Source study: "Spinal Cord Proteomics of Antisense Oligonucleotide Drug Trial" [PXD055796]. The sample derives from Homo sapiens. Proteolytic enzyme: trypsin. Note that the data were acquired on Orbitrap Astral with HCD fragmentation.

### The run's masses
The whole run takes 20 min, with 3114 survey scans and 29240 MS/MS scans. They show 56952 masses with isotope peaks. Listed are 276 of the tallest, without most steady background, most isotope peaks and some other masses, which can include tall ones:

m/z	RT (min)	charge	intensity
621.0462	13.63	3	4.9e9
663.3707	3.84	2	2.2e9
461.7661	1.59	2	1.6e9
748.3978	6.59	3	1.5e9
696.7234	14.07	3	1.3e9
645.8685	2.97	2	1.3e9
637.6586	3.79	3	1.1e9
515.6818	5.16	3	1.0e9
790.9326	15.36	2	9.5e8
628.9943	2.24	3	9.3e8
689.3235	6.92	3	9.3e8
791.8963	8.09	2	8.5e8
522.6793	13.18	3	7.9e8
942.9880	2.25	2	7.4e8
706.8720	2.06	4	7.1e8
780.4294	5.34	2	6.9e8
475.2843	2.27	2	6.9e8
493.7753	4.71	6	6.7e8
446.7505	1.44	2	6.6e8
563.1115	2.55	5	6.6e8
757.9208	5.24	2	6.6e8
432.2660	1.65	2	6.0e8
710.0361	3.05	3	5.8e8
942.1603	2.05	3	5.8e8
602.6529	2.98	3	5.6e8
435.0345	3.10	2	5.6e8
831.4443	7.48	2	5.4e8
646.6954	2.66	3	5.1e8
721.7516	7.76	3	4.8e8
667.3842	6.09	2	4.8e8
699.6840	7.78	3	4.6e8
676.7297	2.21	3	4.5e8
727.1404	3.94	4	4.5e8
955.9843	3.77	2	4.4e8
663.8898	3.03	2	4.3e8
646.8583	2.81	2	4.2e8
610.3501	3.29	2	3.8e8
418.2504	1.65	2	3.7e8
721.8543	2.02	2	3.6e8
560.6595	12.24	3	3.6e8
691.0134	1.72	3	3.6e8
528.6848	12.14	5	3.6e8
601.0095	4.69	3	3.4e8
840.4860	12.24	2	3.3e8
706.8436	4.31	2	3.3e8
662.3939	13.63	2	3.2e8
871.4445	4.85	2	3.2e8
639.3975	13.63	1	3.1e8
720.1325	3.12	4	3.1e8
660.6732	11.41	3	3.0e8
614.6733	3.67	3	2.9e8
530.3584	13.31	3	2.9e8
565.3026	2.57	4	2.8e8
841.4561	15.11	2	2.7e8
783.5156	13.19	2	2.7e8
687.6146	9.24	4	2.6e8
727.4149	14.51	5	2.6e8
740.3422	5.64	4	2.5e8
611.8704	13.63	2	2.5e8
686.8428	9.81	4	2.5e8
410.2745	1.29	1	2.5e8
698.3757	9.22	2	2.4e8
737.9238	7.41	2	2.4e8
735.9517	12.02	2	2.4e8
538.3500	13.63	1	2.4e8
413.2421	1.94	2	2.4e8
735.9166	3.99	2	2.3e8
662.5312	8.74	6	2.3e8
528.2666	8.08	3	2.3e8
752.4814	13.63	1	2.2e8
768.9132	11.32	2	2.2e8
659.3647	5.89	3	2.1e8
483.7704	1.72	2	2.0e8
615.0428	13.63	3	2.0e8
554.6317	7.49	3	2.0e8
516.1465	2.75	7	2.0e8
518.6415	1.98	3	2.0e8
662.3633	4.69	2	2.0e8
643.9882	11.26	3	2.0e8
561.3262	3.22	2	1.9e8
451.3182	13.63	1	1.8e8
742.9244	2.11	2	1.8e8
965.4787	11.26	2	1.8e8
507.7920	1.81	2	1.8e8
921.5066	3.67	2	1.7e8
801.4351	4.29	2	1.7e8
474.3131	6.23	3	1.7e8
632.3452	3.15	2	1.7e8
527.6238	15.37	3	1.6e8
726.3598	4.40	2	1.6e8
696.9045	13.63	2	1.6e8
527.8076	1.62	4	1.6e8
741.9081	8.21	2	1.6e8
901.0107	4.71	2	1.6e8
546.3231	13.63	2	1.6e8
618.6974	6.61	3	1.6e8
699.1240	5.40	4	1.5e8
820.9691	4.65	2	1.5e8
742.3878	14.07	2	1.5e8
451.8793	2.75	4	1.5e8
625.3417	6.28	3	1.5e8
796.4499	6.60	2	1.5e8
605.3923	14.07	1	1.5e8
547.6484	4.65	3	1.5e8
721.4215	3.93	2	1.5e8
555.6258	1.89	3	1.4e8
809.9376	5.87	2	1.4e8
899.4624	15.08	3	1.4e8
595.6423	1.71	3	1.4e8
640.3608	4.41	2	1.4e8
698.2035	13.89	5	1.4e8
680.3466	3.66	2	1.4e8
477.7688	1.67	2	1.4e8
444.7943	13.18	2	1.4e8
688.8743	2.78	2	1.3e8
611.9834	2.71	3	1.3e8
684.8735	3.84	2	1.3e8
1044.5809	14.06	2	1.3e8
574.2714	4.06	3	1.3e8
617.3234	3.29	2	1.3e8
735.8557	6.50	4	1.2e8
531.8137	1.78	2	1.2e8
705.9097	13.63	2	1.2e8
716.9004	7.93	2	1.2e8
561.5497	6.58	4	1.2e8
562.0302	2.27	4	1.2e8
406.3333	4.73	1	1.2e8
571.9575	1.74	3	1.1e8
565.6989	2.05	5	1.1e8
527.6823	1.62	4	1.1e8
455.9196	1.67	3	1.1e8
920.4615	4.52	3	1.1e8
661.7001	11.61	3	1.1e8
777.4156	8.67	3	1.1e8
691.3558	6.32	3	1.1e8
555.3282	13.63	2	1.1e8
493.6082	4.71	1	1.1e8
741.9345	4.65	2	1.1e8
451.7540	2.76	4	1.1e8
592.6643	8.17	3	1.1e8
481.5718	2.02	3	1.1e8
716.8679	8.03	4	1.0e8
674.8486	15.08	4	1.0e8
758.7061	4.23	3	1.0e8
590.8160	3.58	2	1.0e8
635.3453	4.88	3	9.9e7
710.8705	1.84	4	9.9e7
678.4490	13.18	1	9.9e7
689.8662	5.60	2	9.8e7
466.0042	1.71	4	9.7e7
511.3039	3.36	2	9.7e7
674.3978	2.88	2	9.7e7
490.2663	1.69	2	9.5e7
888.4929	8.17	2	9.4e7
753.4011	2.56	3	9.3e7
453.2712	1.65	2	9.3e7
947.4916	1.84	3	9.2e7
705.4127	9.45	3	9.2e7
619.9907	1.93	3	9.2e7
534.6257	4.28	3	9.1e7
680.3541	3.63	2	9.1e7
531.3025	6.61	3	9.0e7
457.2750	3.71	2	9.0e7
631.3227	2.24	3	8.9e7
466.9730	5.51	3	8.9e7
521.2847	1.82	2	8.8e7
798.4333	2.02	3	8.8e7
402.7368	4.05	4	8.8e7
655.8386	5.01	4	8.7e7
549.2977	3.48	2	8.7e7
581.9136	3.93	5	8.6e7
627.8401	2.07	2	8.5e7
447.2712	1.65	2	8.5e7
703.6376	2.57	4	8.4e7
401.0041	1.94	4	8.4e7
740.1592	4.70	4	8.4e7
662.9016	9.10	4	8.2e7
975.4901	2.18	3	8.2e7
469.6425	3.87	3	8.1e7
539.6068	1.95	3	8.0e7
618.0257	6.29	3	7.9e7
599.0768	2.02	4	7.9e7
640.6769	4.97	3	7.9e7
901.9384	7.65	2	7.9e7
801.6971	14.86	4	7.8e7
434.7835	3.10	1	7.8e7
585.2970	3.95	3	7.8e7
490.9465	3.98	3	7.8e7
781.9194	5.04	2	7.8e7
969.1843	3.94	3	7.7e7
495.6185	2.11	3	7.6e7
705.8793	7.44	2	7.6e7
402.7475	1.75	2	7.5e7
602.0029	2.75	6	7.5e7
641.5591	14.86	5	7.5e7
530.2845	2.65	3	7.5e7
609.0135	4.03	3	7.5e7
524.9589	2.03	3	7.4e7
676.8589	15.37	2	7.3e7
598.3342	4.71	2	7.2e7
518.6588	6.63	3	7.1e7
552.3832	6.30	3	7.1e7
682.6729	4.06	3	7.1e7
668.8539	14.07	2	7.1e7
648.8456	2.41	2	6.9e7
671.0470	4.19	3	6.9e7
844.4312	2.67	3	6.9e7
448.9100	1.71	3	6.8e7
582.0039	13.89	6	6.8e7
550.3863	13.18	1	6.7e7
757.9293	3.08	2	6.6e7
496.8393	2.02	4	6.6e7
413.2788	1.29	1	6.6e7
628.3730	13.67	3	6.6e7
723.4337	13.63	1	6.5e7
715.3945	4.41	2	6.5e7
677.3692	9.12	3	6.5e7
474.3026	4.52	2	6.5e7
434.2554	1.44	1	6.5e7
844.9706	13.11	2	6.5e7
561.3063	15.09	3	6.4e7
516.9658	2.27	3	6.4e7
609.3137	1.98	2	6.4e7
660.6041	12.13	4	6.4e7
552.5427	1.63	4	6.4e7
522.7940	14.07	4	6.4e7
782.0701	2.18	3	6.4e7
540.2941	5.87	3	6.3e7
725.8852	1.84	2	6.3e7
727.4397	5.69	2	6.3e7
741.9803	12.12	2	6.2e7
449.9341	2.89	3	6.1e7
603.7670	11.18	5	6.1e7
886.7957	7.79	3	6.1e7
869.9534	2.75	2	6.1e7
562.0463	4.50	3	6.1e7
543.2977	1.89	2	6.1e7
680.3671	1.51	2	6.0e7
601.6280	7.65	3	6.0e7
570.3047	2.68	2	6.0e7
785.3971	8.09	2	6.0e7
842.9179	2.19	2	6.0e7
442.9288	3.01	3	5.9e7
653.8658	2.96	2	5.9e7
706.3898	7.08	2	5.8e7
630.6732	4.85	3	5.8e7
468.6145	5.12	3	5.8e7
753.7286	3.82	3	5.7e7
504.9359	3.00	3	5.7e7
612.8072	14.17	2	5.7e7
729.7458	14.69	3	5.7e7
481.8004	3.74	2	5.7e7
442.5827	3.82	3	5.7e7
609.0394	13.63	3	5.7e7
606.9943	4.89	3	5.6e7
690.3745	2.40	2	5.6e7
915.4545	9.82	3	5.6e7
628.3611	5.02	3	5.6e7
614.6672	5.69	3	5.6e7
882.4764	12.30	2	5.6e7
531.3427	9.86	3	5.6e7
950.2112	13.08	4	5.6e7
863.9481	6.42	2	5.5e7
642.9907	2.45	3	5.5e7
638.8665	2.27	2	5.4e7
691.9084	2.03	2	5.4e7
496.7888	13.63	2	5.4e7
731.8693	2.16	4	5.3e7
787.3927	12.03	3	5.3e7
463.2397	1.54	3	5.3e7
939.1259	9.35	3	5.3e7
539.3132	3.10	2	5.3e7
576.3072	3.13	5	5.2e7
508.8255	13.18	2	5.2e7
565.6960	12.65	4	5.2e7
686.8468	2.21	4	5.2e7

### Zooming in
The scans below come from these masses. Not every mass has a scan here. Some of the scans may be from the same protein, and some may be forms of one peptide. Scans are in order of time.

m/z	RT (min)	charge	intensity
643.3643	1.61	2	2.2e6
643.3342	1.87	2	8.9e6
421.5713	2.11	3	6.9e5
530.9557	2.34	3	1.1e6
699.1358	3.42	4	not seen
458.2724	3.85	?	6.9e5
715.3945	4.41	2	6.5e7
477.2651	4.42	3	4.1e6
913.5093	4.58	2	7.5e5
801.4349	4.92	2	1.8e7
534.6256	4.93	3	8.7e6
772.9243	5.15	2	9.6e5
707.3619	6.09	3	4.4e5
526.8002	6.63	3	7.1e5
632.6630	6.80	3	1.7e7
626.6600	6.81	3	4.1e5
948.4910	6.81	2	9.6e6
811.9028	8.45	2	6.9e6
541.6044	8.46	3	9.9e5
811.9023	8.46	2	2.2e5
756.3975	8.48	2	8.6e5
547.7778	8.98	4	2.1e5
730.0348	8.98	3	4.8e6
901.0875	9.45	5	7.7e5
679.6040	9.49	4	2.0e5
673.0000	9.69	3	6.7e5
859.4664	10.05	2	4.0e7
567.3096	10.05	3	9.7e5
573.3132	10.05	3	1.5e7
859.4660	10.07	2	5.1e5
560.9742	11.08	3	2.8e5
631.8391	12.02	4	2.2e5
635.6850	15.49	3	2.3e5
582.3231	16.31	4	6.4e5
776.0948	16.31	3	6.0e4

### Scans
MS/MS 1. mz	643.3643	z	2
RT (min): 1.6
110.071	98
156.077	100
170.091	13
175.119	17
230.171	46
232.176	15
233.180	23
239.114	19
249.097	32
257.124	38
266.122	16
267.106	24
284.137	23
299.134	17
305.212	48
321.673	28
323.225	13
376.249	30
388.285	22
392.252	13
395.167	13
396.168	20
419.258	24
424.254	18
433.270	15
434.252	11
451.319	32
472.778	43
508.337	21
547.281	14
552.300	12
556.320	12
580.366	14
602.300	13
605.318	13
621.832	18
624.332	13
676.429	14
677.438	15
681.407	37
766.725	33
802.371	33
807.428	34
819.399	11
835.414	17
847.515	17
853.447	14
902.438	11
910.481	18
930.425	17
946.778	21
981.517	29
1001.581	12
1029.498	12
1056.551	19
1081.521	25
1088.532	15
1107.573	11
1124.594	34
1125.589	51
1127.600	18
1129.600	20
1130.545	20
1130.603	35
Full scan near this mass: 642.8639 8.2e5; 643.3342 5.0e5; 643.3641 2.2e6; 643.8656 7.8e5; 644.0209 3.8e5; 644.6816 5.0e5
Match: [TMTpro]-AGGDETK[TMTpro]
Probability: 0.80
Alternatives: another sequence or form, 0.20
Peak identities: y(1)+ = 451.319, y(3)+ = 681.407, y(5)+ = 853.447, y(6)+ = 910.481, b(1)+ = 376.249, b(2)+ = 433.270, b(4)+ = 605.318, b(6)+ = 835.414, whole tag = 305.212

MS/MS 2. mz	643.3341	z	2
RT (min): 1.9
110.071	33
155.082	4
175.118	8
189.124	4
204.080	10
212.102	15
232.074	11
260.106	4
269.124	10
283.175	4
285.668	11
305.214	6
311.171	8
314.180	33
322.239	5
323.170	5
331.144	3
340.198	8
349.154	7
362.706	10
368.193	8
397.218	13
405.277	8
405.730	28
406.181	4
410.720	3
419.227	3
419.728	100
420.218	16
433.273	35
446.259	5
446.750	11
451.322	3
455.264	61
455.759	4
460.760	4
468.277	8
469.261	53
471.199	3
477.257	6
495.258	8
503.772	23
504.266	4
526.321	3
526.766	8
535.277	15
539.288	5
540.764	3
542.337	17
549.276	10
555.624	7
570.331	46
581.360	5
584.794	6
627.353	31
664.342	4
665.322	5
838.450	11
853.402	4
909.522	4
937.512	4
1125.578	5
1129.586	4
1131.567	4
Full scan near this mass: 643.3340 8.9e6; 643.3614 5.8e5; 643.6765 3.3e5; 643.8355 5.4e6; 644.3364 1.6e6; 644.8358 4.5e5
Match: [TMTpro]-QHGPNVC[Carbamidomethyl]AV
Probability: 0.99
Peak identities: y(2)+ = 189.124, y(3)+ = 349.154, y(8)+ = 853.402, b(1)+ = 433.273, b(2)+ = 570.331, b(3)+ = 627.353, b(4)++ = 362.706, b(5)+ = 838.450, b(5)++ = 419.728, b(6)+ = 937.512, b(6)++ = 469.261, b(7)++ = 549.276, b(8)++ = 584.794, y(3)-H2O+ = 331.144, b(5)-H2O++ = 410.720, b(7)-NH3++ = 540.764, a(1)+ = 405.277, a(2)+ = 542.337, a(6)+ = 909.522, int GP = 155.082, int C[Carbamidomethyl]A-CO = 204.080, int PN = 212.102, int C[Carbamidomethyl]A = 232.074, int VC[Carbamidomethyl] = 260.106, int GPN = 269.124, int PNV = 311.171, int GPNV = 368.193, int HGPN = 406.181, int PNVC[Carbamidomethyl] = 471.199, imm(H) = 110.071, whole tag = 305.214

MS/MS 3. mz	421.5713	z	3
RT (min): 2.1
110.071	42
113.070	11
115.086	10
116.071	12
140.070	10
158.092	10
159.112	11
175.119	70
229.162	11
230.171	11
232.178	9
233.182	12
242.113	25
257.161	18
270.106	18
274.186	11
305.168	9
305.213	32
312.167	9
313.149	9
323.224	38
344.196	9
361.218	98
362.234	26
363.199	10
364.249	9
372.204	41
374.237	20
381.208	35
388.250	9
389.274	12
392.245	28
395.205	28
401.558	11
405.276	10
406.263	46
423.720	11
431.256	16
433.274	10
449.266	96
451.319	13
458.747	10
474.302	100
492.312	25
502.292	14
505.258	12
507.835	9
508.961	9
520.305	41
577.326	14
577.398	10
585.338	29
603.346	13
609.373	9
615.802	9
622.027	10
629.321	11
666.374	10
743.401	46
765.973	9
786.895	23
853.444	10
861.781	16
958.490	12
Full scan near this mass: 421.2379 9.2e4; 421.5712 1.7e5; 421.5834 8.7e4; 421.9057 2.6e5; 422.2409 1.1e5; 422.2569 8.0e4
Match: [TMTpro]-SGAGT[Dehydrated]ELSVR
Probability: 0.85
Alternatives: [TMTpro]-SGAGTE[Dehydrated]LSVR, 0.05
Peak identities for the leading candidate: y(1)+ = 175.119, y(2)+ = 274.186, y(3)+ = 361.218, y(4)+ = 474.302, y(5)+ = 603.346, y(7)+ = 743.401, y(7)++ = 372.204, b(1)+ = 392.245, b(2)+ = 449.266, b(3)+ = 520.305, b(4)+ = 577.326, y(1)-NH3+ = 158.092, y(2)-NH3+ = 257.161, y(5)-H2O+ = 585.338, y(7)-H2O++ = 363.199, y(9)-H2O+ = 853.444, b(2)-H2O+ = 431.256, b(3)-H2O+ = 502.292, a(1)+ = 364.249, a(3)+ = 492.312, int GT[Dehydrated]E = 270.106, whole tag = 305.213

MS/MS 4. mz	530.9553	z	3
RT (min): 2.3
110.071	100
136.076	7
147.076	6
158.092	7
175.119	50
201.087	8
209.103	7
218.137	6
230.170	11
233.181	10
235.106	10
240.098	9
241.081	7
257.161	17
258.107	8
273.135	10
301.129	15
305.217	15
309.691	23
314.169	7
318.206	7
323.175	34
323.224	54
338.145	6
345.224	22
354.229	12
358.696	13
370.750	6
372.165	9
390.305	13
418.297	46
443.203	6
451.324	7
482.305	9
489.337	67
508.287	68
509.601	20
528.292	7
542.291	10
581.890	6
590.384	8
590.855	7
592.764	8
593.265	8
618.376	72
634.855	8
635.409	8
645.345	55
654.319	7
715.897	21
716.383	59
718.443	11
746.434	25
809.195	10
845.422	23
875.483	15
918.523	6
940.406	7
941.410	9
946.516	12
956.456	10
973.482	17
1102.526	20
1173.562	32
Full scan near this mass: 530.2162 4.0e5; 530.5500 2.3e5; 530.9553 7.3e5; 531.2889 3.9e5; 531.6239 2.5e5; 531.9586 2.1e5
Match: [TMTpro]-LAEQEAHYAVR
Probability: 0.99
Peak identities: y(1)+ = 175.119, y(3)+ = 345.224, y(4)+ = 508.287, y(5)+ = 645.345, y(5)++ = 323.175, y(6)+ = 716.383, y(6)++ = 358.696, y(7)+ = 845.422, y(8)+ = 973.482, y(9)+ = 1102.526, y(10)+ = 1173.562, b(1)+ = 418.297, b(2)+ = 489.337, b(3)+ = 618.376, b(4)+ = 746.434, b(5)+ = 875.483, b(6)+ = 946.516, b(7)++ = 542.291, y(1)-NH3+ = 158.092, y(2)-NH3+ = 257.161, y(8)-NH3+ = 956.456, a(1)+ = 390.305, a(3)+ = 590.384, a(4)+ = 718.443, a(6)+ = 918.523, int AE = 201.087, int AH = 209.103, int YA = 235.106, int EQ-H2O = 240.098, int EQ = 258.107, int HY-CO = 273.135, int HY = 301.129, int EAH = 338.145, int AHY = 372.165, int AHYA = 443.203, imm(H) = 110.071, imm(Y) = 136.076

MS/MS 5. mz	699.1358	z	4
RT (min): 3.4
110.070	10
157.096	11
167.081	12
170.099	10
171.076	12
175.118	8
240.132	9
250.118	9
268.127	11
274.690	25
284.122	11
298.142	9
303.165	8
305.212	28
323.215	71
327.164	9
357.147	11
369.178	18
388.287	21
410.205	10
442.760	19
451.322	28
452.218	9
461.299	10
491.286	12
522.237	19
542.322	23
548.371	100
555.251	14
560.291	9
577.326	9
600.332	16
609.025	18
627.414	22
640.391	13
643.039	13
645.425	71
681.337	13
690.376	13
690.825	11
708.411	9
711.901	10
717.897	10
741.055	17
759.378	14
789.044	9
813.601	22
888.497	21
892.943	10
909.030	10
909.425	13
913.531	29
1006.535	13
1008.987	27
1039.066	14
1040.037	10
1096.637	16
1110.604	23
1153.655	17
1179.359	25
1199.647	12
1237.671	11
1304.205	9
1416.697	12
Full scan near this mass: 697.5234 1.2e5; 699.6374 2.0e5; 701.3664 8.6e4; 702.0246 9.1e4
Match: AAPSTAPAEATPPK[TMTpro]PGEAEAPPK[TMTpro]
Probability: 0.90
Peak identities: y(1)+ = 451.322, y(2)+ = 548.371, y(2)++ = 274.690, y(3)+ = 645.425, y(3)++ = 323.215, y(9)+ = 1199.647, y(9)++ = 600.332, y(12)++ = 913.531, y(13)+++ = 643.039, b(3)+ = 240.132, b(4)+ = 327.164, y(3)-H2O+ = 627.414, b(5)-H2O+ = 410.205, int PGE = 284.122, int APAE = 369.178, whole tag = 305.212

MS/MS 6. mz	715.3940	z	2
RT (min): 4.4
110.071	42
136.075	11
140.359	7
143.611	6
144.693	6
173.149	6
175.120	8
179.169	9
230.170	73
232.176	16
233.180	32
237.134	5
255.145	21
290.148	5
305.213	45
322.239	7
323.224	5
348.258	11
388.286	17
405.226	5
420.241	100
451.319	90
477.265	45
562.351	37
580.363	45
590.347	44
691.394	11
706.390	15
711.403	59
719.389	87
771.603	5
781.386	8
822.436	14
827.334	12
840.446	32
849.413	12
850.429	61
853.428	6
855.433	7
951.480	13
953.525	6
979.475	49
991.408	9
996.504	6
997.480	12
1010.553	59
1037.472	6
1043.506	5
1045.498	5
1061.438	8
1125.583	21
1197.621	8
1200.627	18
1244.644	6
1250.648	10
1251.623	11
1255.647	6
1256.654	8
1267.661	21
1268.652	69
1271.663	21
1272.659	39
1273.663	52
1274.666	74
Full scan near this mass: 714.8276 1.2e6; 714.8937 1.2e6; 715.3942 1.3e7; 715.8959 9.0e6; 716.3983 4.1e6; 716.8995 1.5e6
Match: [TMTpro]-DGLEMEK[TMTpro]
Probability: 0.99
Peak identities: y(1)+ = 451.319, y(2)+ = 580.363, y(3)+ = 711.403, y(4)+ = 840.446, y(5)+ = 953.525, y(6)+ = 1010.553, b(1)+ = 420.241, b(2)+ = 477.265, b(3)+ = 590.347, b(4)+ = 719.389, b(5)+ = 850.429, b(6)+ = 979.475, y(4)-H2O+ = 822.436, a(3)+ = 562.351, a(4)+ = 691.394, a(6)+ = 951.480, parent-H2O++ = 706.390, whole tag = 305.213

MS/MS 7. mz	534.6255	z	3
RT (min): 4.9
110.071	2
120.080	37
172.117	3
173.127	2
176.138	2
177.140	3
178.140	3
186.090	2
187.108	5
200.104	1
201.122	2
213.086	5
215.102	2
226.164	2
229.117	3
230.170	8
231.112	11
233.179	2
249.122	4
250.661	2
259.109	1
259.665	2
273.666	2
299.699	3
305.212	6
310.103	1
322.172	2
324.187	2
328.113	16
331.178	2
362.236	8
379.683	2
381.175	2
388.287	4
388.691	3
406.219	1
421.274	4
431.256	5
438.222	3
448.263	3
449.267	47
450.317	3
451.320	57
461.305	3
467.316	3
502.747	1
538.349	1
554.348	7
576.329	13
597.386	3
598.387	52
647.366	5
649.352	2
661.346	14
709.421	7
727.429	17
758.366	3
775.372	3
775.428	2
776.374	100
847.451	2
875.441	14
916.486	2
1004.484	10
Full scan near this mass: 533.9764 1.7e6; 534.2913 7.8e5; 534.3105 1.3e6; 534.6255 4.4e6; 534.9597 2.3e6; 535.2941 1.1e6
Match: [TMTpro]-GSPDDVEFK[TMTpro]
Probability: 0.99
Peak identities: y(1)+ = 451.320, y(1)++ = 226.164, y(2)+ = 598.387, y(2)++ = 299.699, y(3)+ = 727.429, b(1)+ = 362.236, b(2)+ = 449.267, b(4)+ = 661.346, b(5)+ = 776.374, b(6)+ = 875.441, b(7)+ = 1004.484, y(3)-H2O+ = 709.421, b(2)-H2O+ = 431.256, b(5)-H2O+ = 758.366, a(2)+ = 421.274, a(6)+ = 847.451, int DV-CO = 187.108, int VE-CO = 201.122, int PD = 213.086, int DV = 215.102, int VE = 229.117, int PDD = 328.113, imm(F) = 120.080, whole tag = 305.212

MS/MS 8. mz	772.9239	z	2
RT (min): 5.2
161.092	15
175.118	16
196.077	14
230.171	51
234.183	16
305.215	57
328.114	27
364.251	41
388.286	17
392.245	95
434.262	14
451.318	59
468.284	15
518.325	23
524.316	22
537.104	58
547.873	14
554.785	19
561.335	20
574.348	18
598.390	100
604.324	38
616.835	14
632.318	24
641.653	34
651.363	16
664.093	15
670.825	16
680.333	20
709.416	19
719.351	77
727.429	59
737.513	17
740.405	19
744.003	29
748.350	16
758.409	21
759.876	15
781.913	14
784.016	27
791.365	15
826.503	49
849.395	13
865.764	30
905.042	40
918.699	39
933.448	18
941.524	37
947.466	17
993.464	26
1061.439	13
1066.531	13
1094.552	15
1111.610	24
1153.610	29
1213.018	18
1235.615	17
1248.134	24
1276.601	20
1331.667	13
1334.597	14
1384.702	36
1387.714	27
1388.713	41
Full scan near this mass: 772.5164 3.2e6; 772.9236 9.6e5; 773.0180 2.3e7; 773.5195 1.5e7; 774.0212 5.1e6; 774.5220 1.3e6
Relative to scan 7, this peptide measures about 57.02 Da lighter. Recurring here: that scan's y(1)+, y(2)+ and y(3)+. Shifted by that mass: that scan's b(2)+ to 392.245 (b(1)+ here), b(4)+ to 604.324 (b(3)+ here), b(5)+ to 719.351 (b(4)+ here), b(7)+ to 947.466 (b(6)+ here).
Match: [TMTpro]-SPDDVEFK[TMTpro]
Probability: 0.99
Peak identities: y(1)+ = 451.318, y(2)+ = 598.390, y(3)+ = 727.429, y(4)+ = 826.503, y(5)+ = 941.524, y(7)+ = 1153.610, b(1)+ = 392.245, b(3)+ = 604.324, b(4)+ = 719.351, b(6)+ = 947.466, y(3)-H2O+ = 709.416, a(1)+ = 364.251, int PDD = 328.114, whole tag = 305.215

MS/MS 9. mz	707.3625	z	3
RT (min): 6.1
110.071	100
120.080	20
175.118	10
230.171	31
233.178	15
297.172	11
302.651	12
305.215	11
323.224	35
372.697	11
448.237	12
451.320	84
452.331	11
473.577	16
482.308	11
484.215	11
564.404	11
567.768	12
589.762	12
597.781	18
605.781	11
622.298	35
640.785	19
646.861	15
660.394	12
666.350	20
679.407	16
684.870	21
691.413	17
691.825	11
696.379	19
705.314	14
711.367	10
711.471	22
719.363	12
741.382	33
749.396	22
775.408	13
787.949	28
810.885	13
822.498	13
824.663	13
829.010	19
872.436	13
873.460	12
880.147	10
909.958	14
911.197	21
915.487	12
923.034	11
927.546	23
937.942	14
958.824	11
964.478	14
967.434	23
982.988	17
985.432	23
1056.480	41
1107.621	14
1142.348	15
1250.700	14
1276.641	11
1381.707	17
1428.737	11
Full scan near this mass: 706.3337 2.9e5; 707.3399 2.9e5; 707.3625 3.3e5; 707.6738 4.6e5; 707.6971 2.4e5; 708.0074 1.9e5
Match: [TMTpro]-DDSFSEAHSEFLK[TMTpro]
Probability: 0.99
Peak identities: y(1)+ = 451.320, y(2)+ = 564.404, y(3)+ = 711.471, y(5)+ = 927.546, b(3)+ = 622.298, b(6)+ = 985.432, b(7)+ = 1056.480, b(9)++ = 640.785, b(10)++ = 705.314, y(4)-H2O+ = 822.498, y(10)-NH3++ = 741.382, b(6)-H2O+ = 967.434, imm(H) = 110.071, imm(F) = 120.080, whole tag = 305.215

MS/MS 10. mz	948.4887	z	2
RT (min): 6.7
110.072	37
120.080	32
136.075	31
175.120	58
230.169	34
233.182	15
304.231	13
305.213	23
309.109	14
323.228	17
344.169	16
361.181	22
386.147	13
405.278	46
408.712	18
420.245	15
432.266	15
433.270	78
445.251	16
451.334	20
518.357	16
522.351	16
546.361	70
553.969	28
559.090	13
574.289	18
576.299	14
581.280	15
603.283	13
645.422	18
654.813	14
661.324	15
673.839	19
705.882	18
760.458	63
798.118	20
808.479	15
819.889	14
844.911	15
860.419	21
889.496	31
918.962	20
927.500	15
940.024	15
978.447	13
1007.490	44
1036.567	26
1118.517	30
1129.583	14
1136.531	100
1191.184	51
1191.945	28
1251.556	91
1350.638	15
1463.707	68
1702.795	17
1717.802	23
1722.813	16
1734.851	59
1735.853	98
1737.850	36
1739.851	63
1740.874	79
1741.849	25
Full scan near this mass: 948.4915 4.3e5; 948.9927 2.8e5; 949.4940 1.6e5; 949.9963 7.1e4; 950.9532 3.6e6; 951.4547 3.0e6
Match: [TMTpro]-QLVDEFQASGGVGER
Probability: 0.99
Peak identities: y(1)+ = 175.120, y(3)+ = 361.181, y(6)+ = 574.289, y(7)+ = 661.324, y(9)+ = 860.419, y(10)+ = 1007.490, y(11)+ = 1136.531, y(12)+ = 1251.556, y(13)+ = 1350.638, y(14)+ = 1463.707, b(1)+ = 433.270, b(2)+ = 546.361, b(3)+ = 645.422, b(4)+ = 760.458, b(5)+ = 889.496, b(6)+ = 1036.567, y(11)-H2O+ = 1118.517, a(1)+ = 405.278, a(2)+ = 518.357, imm(F) = 120.080, whole tag = 305.213

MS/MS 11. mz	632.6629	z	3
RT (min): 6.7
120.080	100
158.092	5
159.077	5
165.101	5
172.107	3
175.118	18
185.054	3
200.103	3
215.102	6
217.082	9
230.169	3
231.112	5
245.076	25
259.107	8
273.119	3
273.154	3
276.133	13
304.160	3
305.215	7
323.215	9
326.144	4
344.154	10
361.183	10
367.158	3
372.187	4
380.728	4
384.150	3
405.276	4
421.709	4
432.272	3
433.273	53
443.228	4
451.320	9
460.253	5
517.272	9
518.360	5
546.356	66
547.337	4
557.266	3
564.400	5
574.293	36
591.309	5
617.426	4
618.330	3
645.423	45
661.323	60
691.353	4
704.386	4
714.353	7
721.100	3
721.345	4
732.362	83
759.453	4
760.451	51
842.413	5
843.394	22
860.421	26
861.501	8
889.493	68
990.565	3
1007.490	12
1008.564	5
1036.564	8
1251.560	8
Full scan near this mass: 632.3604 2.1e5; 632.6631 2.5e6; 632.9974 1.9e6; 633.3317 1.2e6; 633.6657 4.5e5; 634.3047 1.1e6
The same neutral mass as scan 10, at another charge and at about the same time. Recurring here: scan 10's b(6)+, y(1)+, y(3)+, y(6)+, y(7)+, y(9)+, y(10)+ and y(12)+.
Match: [TMTpro]-QLVDEFQASGGVGER
Probability: 0.99
Peak identities: y(1)+ = 175.118, y(2)+ = 304.160, y(3)+ = 361.183, y(4)+ = 460.253, y(5)+ = 517.272, y(6)+ = 574.293, y(7)+ = 661.323, y(8)+ = 732.362, y(9)+ = 860.421, y(10)+ = 1007.490, y(12)+ = 1251.560, b(1)+ = 433.273, b(2)+ = 546.356, b(3)+ = 645.423, b(4)+ = 760.451, b(5)+ = 889.493, b(6)+ = 1036.564, y(1)-NH3+ = 158.092, y(3)-NH3+ = 344.154, y(4)-NH3+ = 443.228, y(6)-NH3+ = 557.266, y(8)-H2O+ = 714.353, y(9)-H2O+ = 842.413, y(9)-NH3+ = 843.394, y(9)-H2O++ = 421.709, a(1)+ = 405.276, a(2)+ = 518.360, a(3)+ = 617.426, a(5)+ = 861.501, a(6)+ = 1008.564, int AS = 159.077, int QA-CO = 172.107, int QA = 200.103, int VD = 215.102, int DE-CO = 217.082, int DE = 245.076, int ASGG = 273.119, int FQ = 276.133, imm(F) = 120.080, whole tag = 305.215

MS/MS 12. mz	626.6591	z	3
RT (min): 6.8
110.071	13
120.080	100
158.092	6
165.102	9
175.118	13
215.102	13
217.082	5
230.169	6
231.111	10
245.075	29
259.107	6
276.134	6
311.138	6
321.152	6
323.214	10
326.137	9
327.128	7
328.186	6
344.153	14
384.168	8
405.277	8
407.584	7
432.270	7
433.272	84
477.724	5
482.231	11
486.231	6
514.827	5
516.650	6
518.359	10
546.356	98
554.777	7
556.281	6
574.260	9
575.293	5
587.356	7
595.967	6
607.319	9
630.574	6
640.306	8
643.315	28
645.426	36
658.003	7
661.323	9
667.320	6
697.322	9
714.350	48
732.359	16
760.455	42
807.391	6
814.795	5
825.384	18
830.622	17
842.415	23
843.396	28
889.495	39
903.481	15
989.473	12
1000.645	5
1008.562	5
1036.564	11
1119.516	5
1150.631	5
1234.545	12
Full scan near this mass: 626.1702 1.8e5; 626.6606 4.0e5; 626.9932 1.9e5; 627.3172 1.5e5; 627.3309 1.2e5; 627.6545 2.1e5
Match: unidentified

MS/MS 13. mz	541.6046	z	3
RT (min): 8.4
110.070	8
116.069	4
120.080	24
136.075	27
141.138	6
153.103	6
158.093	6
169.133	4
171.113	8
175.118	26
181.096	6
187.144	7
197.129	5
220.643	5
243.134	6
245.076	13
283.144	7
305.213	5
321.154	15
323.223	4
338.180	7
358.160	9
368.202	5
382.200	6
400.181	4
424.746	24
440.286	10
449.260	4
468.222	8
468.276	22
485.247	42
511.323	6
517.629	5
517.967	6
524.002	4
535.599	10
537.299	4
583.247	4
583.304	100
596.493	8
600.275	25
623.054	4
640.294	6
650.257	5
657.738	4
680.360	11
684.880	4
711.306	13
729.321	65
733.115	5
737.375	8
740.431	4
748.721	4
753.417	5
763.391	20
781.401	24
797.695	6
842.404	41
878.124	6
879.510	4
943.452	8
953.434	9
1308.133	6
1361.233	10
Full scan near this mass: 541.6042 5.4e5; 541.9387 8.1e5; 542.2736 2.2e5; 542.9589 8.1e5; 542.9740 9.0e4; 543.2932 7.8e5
Match: [TMTpro]-YDPTIEDFYR
Probability: 0.99
Peak identities: y(1)+ = 175.118, y(2)+ = 338.180, y(3)+ = 485.247, y(3)++ = 243.134, y(4)+ = 600.275, y(5)+ = 729.321, y(6)+ = 842.404, y(7)+ = 943.452, b(1)+ = 468.276, b(2)+ = 583.304, b(3)+ = 680.360, b(4)+ = 781.401, y(1)-NH3+ = 158.093, y(2)-NH3+ = 321.154, y(3)-NH3+ = 468.222, y(4)-NH3+ = 583.247, y(5)-H2O+ = 711.306, b(4)-H2O+ = 763.391, a(1)+ = 440.286, parent-H2O+++ = 535.599, int ED = 245.076, int IED = 358.160, imm(F) = 120.080, imm(Y) = 136.075, whole tag = 305.213

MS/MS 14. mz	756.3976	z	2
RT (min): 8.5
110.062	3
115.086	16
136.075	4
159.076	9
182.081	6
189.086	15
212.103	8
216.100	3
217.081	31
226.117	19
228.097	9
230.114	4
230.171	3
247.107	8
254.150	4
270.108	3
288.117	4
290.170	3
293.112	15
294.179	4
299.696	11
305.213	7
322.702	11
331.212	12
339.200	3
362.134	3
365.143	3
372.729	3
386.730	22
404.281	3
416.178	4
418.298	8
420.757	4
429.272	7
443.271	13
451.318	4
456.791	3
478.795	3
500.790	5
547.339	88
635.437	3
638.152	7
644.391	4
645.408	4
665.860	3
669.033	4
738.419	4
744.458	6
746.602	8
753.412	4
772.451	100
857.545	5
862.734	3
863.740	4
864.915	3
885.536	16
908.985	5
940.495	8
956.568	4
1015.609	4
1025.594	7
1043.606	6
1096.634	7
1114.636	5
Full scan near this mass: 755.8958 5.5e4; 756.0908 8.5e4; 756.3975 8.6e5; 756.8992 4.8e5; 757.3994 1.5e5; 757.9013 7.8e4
Match: [TMTpro]-LEPQIASASEY
Probability: 0.99
Peak identities: y(1)+ = 182.081, b(1)+ = 418.298, b(2)+ = 547.339, b(3)+ = 644.391, b(4)+ = 772.451, b(5)+ = 885.536, b(6)+ = 956.568, b(7)+ = 1043.606, b(8)+ = 1114.636, y(2)-H2O+ = 293.112, b(7)-H2O+ = 1025.594, b(8)-H2O+ = 1096.634, a(4)+ = 744.458, a(5)+ = 857.545, a(7)+ = 1015.609, int AS = 159.076, int SE-CO = 189.086, int ASA-H2O = 212.103, int SE = 217.081, int PQ = 226.117, int ASA = 230.114, int ASE-H2O = 270.108, int ASE = 288.117, int PQI = 339.200, imm(Y) = 136.075, whole tag = 305.213

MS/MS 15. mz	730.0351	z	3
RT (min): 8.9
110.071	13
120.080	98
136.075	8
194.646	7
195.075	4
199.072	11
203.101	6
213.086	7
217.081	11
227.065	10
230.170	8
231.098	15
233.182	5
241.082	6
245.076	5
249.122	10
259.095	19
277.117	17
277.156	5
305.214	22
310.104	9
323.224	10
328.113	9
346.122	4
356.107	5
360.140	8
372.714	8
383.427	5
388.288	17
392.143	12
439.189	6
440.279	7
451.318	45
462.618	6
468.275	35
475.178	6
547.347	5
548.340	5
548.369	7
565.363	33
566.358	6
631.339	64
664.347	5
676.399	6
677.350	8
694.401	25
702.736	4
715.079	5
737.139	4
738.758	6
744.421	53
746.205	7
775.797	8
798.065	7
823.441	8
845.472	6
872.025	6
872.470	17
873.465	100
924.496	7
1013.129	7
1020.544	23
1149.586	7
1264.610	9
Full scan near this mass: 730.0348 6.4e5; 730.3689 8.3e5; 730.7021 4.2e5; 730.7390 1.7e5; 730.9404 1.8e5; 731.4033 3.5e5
Match: [TMTpro]-YYLEFEDTEENK[TMTpro]
Probability: 0.99
Peak identities: y(1)+ = 451.318, y(2)+ = 565.363, y(3)+ = 694.401, y(4)+ = 823.441, y(5)+ = 924.496, b(1)+ = 468.275, b(2)+ = 631.339, b(3)+ = 744.421, b(4)+ = 873.465, b(5)+ = 1020.544, b(6)+ = 1149.586, b(7)+ = 1264.610, y(2)-H2O+ = 547.347, y(2)-NH3+ = 548.340, y(3)-H2O+ = 676.399, a(1)+ = 440.279, a(4)+ = 845.472, int DT-H2O = 199.072, int TE-CO = 203.101, int TE-H2O = 213.086, int DT = 217.081, int ED-H2O = 227.065, int TE = 231.098, int ED = 245.076, int EF-CO = 249.122, int EF = 277.117, int YL = 277.156, int EDT-H2O = 328.113, int EDT = 346.122, int TEE = 360.140, int FED = 392.143, imm(F) = 120.080, imm(Y) = 136.075, whole tag = 305.214

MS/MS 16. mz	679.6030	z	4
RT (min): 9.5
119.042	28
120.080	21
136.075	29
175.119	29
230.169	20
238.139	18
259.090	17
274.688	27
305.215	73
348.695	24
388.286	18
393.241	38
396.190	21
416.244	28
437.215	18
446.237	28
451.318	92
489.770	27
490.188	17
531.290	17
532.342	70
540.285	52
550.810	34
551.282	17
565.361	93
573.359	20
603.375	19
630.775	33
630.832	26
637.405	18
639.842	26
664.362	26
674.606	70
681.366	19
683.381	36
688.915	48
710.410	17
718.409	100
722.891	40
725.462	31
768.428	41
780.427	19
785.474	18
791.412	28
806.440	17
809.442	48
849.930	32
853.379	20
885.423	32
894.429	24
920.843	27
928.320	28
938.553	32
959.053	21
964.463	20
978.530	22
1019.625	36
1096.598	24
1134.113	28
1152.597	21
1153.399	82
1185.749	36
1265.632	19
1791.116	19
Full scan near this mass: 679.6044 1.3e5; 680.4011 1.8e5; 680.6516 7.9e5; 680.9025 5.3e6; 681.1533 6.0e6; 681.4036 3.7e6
Match: [TMTpro]-NIADLM[Oxidation]TQAGVEELESENK[TMTpro]
Probability: 0.90
Peak identities: y(1)+ = 451.318, y(2)+ = 565.361, y(7)+ = 1152.597, b(2)+ = 532.342, b(3)+ = 603.375, b(4)+ = 718.409, b(6)+ = 978.530, whole tag = 305.215

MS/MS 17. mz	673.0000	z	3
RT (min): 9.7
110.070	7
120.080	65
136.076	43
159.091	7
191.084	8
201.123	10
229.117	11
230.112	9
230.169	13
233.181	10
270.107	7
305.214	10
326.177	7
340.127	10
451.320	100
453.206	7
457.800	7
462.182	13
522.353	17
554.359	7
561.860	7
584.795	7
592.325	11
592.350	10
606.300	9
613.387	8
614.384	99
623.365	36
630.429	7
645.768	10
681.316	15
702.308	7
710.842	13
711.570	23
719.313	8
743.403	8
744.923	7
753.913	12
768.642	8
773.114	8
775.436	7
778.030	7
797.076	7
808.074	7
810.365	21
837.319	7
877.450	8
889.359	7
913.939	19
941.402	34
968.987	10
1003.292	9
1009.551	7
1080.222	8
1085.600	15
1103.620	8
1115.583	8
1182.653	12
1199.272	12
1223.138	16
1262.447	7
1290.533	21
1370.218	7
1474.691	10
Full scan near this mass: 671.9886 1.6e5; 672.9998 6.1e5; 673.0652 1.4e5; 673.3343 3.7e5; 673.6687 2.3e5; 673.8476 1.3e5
Match: DLISHDEMFSDIYK[TMTpro]
Probability: 0.99
Peak identities: y(1)+ = 451.320, y(2)+ = 614.384, b(2)+ = 229.117, b(6)+ = 681.316, b(7)+ = 810.365, b(8)+ = 941.402, b(11)+ = 1290.533, b(11)++ = 645.768, b(12)++ = 702.308, a(2)+ = 201.123, int SHD = 340.127, int ISHD = 453.206, imm(H) = 110.070, imm(F) = 120.080, imm(Y) = 136.076, whole tag = 305.214

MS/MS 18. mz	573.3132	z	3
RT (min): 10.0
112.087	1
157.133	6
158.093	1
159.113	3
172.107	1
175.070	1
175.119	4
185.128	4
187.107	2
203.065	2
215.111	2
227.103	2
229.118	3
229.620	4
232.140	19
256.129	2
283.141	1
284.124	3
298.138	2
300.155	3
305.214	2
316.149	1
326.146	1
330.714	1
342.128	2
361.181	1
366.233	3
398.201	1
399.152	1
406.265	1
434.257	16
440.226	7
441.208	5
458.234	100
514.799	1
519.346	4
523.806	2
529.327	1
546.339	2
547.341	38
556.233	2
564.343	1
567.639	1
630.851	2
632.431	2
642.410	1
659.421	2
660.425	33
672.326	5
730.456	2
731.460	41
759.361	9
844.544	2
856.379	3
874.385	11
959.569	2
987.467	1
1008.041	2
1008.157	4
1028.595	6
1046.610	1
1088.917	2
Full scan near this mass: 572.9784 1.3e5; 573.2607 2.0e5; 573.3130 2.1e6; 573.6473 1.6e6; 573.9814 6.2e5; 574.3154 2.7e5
Match: [TMTpro]-ELLALDSVDPEGR
Probability: 0.99
Peak identities: y(1)+ = 175.119, y(2)+ = 232.140, y(3)+ = 361.181, y(4)+ = 458.234, y(4)++ = 229.620, y(6)+ = 672.326, y(7)+ = 759.361, y(8)+ = 874.385, y(9)+ = 987.467, b(1)+ = 434.257, b(2)+ = 547.341, b(3)+ = 660.425, b(4)+ = 731.460, b(5)+ = 844.544, b(6)+ = 959.569, b(7)+ = 1046.610, y(1)-NH3+ = 158.093, y(2)-NH3+ = 215.111, y(4)-H2O+ = 440.226, y(4)-NH3+ = 441.208, y(5)-NH3+ = 556.233, y(8)-H2O+ = 856.379, b(2)-H2O+ = 529.327, b(3)-H2O+ = 642.410, b(7)-H2O+ = 1028.595, a(1)+ = 406.265, a(2)+ = 519.346, a(3)+ = 632.431, parent-NH3+++ = 567.639, int LA-CO = 157.133, int SV-CO = 159.113, int DS-CO = 175.070, int LA = 185.128, int SV = 187.107, int DS = 203.065, int PE = 227.103, int LD = 229.118, int PEG = 284.124, int LDS-H2O = 298.138, int ALD = 300.155, int LDS = 316.149, int DPE = 342.128, int DPEG = 399.152, imm(R-NH3) = 112.087, whole tag = 305.214

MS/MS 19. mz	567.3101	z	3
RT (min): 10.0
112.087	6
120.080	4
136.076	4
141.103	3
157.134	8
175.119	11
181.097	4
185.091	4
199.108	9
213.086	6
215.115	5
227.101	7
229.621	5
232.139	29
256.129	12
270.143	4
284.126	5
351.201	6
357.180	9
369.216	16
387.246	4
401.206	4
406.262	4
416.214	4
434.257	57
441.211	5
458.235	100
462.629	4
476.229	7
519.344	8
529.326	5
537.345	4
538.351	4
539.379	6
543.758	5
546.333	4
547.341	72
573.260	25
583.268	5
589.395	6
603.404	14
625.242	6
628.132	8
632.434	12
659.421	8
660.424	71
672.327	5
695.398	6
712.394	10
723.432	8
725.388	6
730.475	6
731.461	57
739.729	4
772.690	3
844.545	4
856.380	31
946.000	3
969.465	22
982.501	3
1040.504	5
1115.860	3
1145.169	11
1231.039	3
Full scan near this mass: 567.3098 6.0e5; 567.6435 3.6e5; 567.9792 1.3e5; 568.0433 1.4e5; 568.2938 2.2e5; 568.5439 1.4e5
Match: [TMTpro]-ELLALDS[Dehydrated]VDPEGR
Probability: 0.45
Alternatives: [TMTpro]-ELLALD[Dehydrated]SVDPEGR, 0.45
Peak identities for the leading candidate: y(1)+ = 175.119, y(2)+ = 232.139, y(3)++ = 181.097, y(4)+ = 458.235, y(4)++ = 229.621, y(5)+ = 573.260, y(6)+ = 672.327, y(8)+ = 856.380, y(9)+ = 969.465, y(10)+ = 1040.504, b(1)+ = 434.257, b(2)+ = 547.341, b(3)+ = 660.424, b(4)+ = 731.461, b(5)+ = 844.545, y(2)-NH3+ = 215.115, y(4)-NH3+ = 441.211, y(9)-H2O++ = 476.229, b(2)-H2O+ = 529.326, a(1)+ = 406.262, a(2)+ = 519.344, a(3)+ = 632.434, int DP-CO = 185.091, int PE-CO = 199.108, int DP = 213.086, int PE = 227.101, int DS[Dehydrated]V = 284.126, imm(R-NH3) = 112.087

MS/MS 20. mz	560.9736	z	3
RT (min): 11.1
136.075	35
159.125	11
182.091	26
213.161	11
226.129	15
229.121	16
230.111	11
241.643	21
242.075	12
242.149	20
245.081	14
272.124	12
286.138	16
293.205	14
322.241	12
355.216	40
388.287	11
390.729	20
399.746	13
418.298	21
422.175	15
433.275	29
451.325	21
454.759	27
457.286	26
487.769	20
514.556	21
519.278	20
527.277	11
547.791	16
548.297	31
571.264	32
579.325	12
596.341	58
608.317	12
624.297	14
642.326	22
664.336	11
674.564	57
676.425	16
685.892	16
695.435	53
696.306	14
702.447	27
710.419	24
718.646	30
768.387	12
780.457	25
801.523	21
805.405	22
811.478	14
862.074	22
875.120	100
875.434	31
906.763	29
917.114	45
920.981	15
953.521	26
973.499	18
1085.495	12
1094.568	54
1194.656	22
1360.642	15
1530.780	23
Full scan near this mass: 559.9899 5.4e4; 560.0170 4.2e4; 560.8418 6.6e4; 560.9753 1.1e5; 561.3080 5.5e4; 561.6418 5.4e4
Match: [TMTpro]-QYLAQEGVIDQI
Probability: 0.60
Alternatives: another sequence or form, 0.40
Peak identities: b(1)+ = 433.275, b(2)+ = 596.341, b(4)+ = 780.457, b(7)+ = 1094.568, y(2)-H2O+ = 242.149, imm(Y) = 136.075

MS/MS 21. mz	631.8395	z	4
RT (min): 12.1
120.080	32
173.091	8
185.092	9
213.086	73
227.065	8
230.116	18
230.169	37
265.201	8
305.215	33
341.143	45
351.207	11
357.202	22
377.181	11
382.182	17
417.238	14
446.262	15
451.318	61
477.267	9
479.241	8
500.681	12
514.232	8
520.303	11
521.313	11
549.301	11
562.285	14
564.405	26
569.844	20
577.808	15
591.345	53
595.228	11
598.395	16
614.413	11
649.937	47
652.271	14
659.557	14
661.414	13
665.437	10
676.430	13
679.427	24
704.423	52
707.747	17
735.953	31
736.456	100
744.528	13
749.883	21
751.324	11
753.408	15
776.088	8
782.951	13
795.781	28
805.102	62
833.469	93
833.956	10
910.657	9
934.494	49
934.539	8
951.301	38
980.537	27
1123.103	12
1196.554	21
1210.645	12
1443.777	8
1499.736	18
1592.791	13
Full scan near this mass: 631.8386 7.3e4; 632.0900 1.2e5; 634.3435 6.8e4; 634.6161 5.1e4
Match: [TMTpro]-SQALEFPDQPDIAEDLK[TMTpro]
Probability: 0.99
Peak identities: y(1)+ = 451.318, y(2)+ = 564.405, y(3)+ = 679.427, b(2)+ = 520.303, b(3)+ = 591.345, b(4)+ = 704.423, b(5)+ = 833.469, b(6)+ = 980.537, y(3)-H2O+ = 661.414, a(4)+ = 676.430, int PDQ = 341.143, imm(F) = 120.080, whole tag = 305.215

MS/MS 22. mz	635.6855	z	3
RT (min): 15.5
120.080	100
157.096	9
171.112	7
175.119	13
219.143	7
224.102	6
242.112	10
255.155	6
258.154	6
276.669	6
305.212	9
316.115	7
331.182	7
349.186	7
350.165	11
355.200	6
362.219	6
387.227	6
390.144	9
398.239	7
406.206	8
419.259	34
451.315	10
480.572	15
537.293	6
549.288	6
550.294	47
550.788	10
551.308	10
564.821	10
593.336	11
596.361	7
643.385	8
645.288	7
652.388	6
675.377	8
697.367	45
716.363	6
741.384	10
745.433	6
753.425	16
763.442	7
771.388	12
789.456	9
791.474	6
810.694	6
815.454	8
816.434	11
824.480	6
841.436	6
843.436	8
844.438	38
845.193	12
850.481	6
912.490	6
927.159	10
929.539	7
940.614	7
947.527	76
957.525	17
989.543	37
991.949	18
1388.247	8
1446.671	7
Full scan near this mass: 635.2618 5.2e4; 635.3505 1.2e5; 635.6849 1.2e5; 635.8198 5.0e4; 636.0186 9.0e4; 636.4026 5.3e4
Match: [TMTpro]-NMFFIPSGLAVFTR via the M+1 peak
Probability: 0.99
Peak identities: y(1)+ = 175.119, y(5)+ = 593.336, y(7)+ = 763.442, y(8)+ = 850.481, y(9)+ = 947.527, b(1)+ = 419.259, b(2)+ = 550.294, b(3)+ = 697.367, b(4)+ = 844.438, b(5)+ = 957.525, y(2)-H2O+ = 258.154, y(3)-NH3+ = 406.206, y(7)-H2O+ = 745.433, y(9)-H2O+ = 929.539, int GL = 171.112, int PSG-H2O = 224.102, int PSG = 242.112, int IPSG = 355.200, imm(F) = 120.080

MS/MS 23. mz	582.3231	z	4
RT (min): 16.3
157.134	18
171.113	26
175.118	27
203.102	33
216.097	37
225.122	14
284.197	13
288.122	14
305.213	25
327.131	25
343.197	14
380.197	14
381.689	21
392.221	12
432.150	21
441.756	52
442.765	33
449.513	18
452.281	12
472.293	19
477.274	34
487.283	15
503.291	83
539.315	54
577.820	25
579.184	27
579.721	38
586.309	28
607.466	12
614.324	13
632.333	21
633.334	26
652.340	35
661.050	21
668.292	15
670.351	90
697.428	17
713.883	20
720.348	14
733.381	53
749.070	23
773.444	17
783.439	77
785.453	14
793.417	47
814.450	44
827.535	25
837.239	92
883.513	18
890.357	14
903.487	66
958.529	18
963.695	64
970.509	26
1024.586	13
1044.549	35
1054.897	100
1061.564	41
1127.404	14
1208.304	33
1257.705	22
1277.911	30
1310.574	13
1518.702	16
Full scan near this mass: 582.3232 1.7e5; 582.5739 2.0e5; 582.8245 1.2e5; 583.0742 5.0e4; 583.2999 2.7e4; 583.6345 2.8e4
Match: [TMTpro]-FSMLVAAIQSAGLTETLNR
Probability: 0.99
Peak identities: y(1)+ = 175.118, y(4)+ = 503.291, y(5)+ = 632.333, y(6)+ = 733.381, y(8)+ = 903.487, y(10)+ = 1061.564, b(1)+ = 452.281, b(2)+ = 539.315, b(3)+ = 670.351, b(4)+ = 783.439, b(7)+ = 1024.586, y(5)-H2O+ = 614.324, y(11)-H2O++ = 586.309, y(14)-H2O++ = 713.883, b(3)-H2O+ = 652.340, parent-H2O++++ = 577.820, int SAG = 216.097, int LVA = 284.197, int AGLT = 343.197, whole tag = 305.213

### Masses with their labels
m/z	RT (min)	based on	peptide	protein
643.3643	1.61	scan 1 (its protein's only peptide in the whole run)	[TMTpro]-AGGDETK[TMTpro] (uncertain)	NHERF1, if the peptide is right (rests on one peptide)
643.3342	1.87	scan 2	[TMTpro]-QHGPNVC[Carbamidomethyl]AV	TGFBI
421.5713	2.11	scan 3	[TMTpro]-SGAGT[Dehydrated]ELSVR (site uncertain)	SIRPA (or a close relative)
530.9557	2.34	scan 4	[TMTpro]-LAEQEAHYAVR	GIMAP4
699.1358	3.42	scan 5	AAPSTAPAEATPPK[TMTpro]PGEAEAPPK[TMTpro]	BAG3
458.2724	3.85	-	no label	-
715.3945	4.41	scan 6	[TMTpro]-DGLEMEK[TMTpro]	TPT1
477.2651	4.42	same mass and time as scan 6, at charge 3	[TMTpro]-DGLEMEK[TMTpro]	TPT1
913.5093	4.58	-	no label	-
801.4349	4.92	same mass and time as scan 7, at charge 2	[TMTpro]-GSPDDVEFK[TMTpro]	SIRPA (or a close relative)
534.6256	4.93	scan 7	[TMTpro]-GSPDDVEFK[TMTpro]	SIRPA (or a close relative)
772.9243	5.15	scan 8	[TMTpro]-SPDDVEFK[TMTpro]	SIRPA (or a close relative)
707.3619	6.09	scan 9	[TMTpro]-DDSFSEAHSEFLK[TMTpro]	PDIA3
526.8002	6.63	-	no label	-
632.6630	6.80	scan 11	[TMTpro]-QLVDEFQASGGVGER	CRAT
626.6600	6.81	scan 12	no label	-
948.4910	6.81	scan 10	[TMTpro]-QLVDEFQASGGVGER	CRAT
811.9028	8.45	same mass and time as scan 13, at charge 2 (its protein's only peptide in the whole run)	[TMTpro]-YDPTIEDFYR	RAP2C (or a close relative) (rests on one peptide)
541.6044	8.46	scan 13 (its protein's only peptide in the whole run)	[TMTpro]-YDPTIEDFYR	RAP2C (or a close relative) (rests on one peptide)
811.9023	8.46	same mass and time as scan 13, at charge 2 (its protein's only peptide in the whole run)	[TMTpro]-YDPTIEDFYR	RAP2C (or a close relative) (rests on one peptide)
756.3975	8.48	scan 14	[TMTpro]-LEPQIASASEY	PLIN3
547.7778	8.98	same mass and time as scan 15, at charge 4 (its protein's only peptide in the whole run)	[TMTpro]-YYLEFEDTEENK[TMTpro]	ARL2BP (rests on one peptide)
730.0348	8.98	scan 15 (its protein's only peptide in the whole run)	[TMTpro]-YYLEFEDTEENK[TMTpro]	ARL2BP (rests on one peptide)
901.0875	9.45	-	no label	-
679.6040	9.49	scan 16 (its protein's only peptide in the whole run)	[TMTpro]-NIADLM[Oxidation]TQAGVEELESENK[TMTpro]	HSBP1 (rests on one peptide)
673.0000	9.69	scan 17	DLISHDEMFSDIYK[TMTpro]	TPT1
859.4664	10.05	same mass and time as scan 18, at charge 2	[TMTpro]-ELLALDSVDPEGR	BAG3
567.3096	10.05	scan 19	[TMTpro]-ELLALDS[Dehydrated]VDPEGR (site uncertain)	BAG3
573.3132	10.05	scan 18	[TMTpro]-ELLALDSVDPEGR	BAG3
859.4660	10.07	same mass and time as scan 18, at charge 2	[TMTpro]-ELLALDSVDPEGR	BAG3
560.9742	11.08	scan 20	[TMTpro]-QYLAQEGVIDQI (uncertain)	PSMD5, if the peptide is right
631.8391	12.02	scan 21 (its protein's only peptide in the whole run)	[TMTpro]-SQALEFPDQPDIAEDLK[TMTpro]	CAMKK2 (rests on one peptide)
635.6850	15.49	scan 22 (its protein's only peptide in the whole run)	[TMTpro]-NMFFIPSGLAVFTR via the M+1 peak	FAM120B (rests on one peptide)
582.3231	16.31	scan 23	[TMTpro]-FSMLVAAIQSAGLTETLNR	TGFBI
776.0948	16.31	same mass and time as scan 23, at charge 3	[TMTpro]-FSMLVAAIQSAGLTETLNR	TGFBI

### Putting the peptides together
- Scans 2 and 23: 2 peptides of Transforming growth factor-beta-induced protein ig-h3 (TGFBI, Q15582). These scans cover residues 43-51 and 515-533 of its 683 residues.
- Scans 3, 7 and 8: 3 peptides of Tyrosine-protein phosphatase non-receptor type substrate 1 (SIRPA, P78324). These scans cover residues 127-145 of its 504 residues. Each could also come from a close relative.
- Scans 5, 18 and 19: 2 peptides of BAG family molecular chaperone regulator 3 (BAG3, O95817). These scans cover residues 396-418 and 461-473 of its 575 residues.
- Scans 6 and 17: 2 peptides of Translationally-controlled tumor protein (TPT1, P13693). These scans cover residues 6-19 and 165-171 of its 172 residues.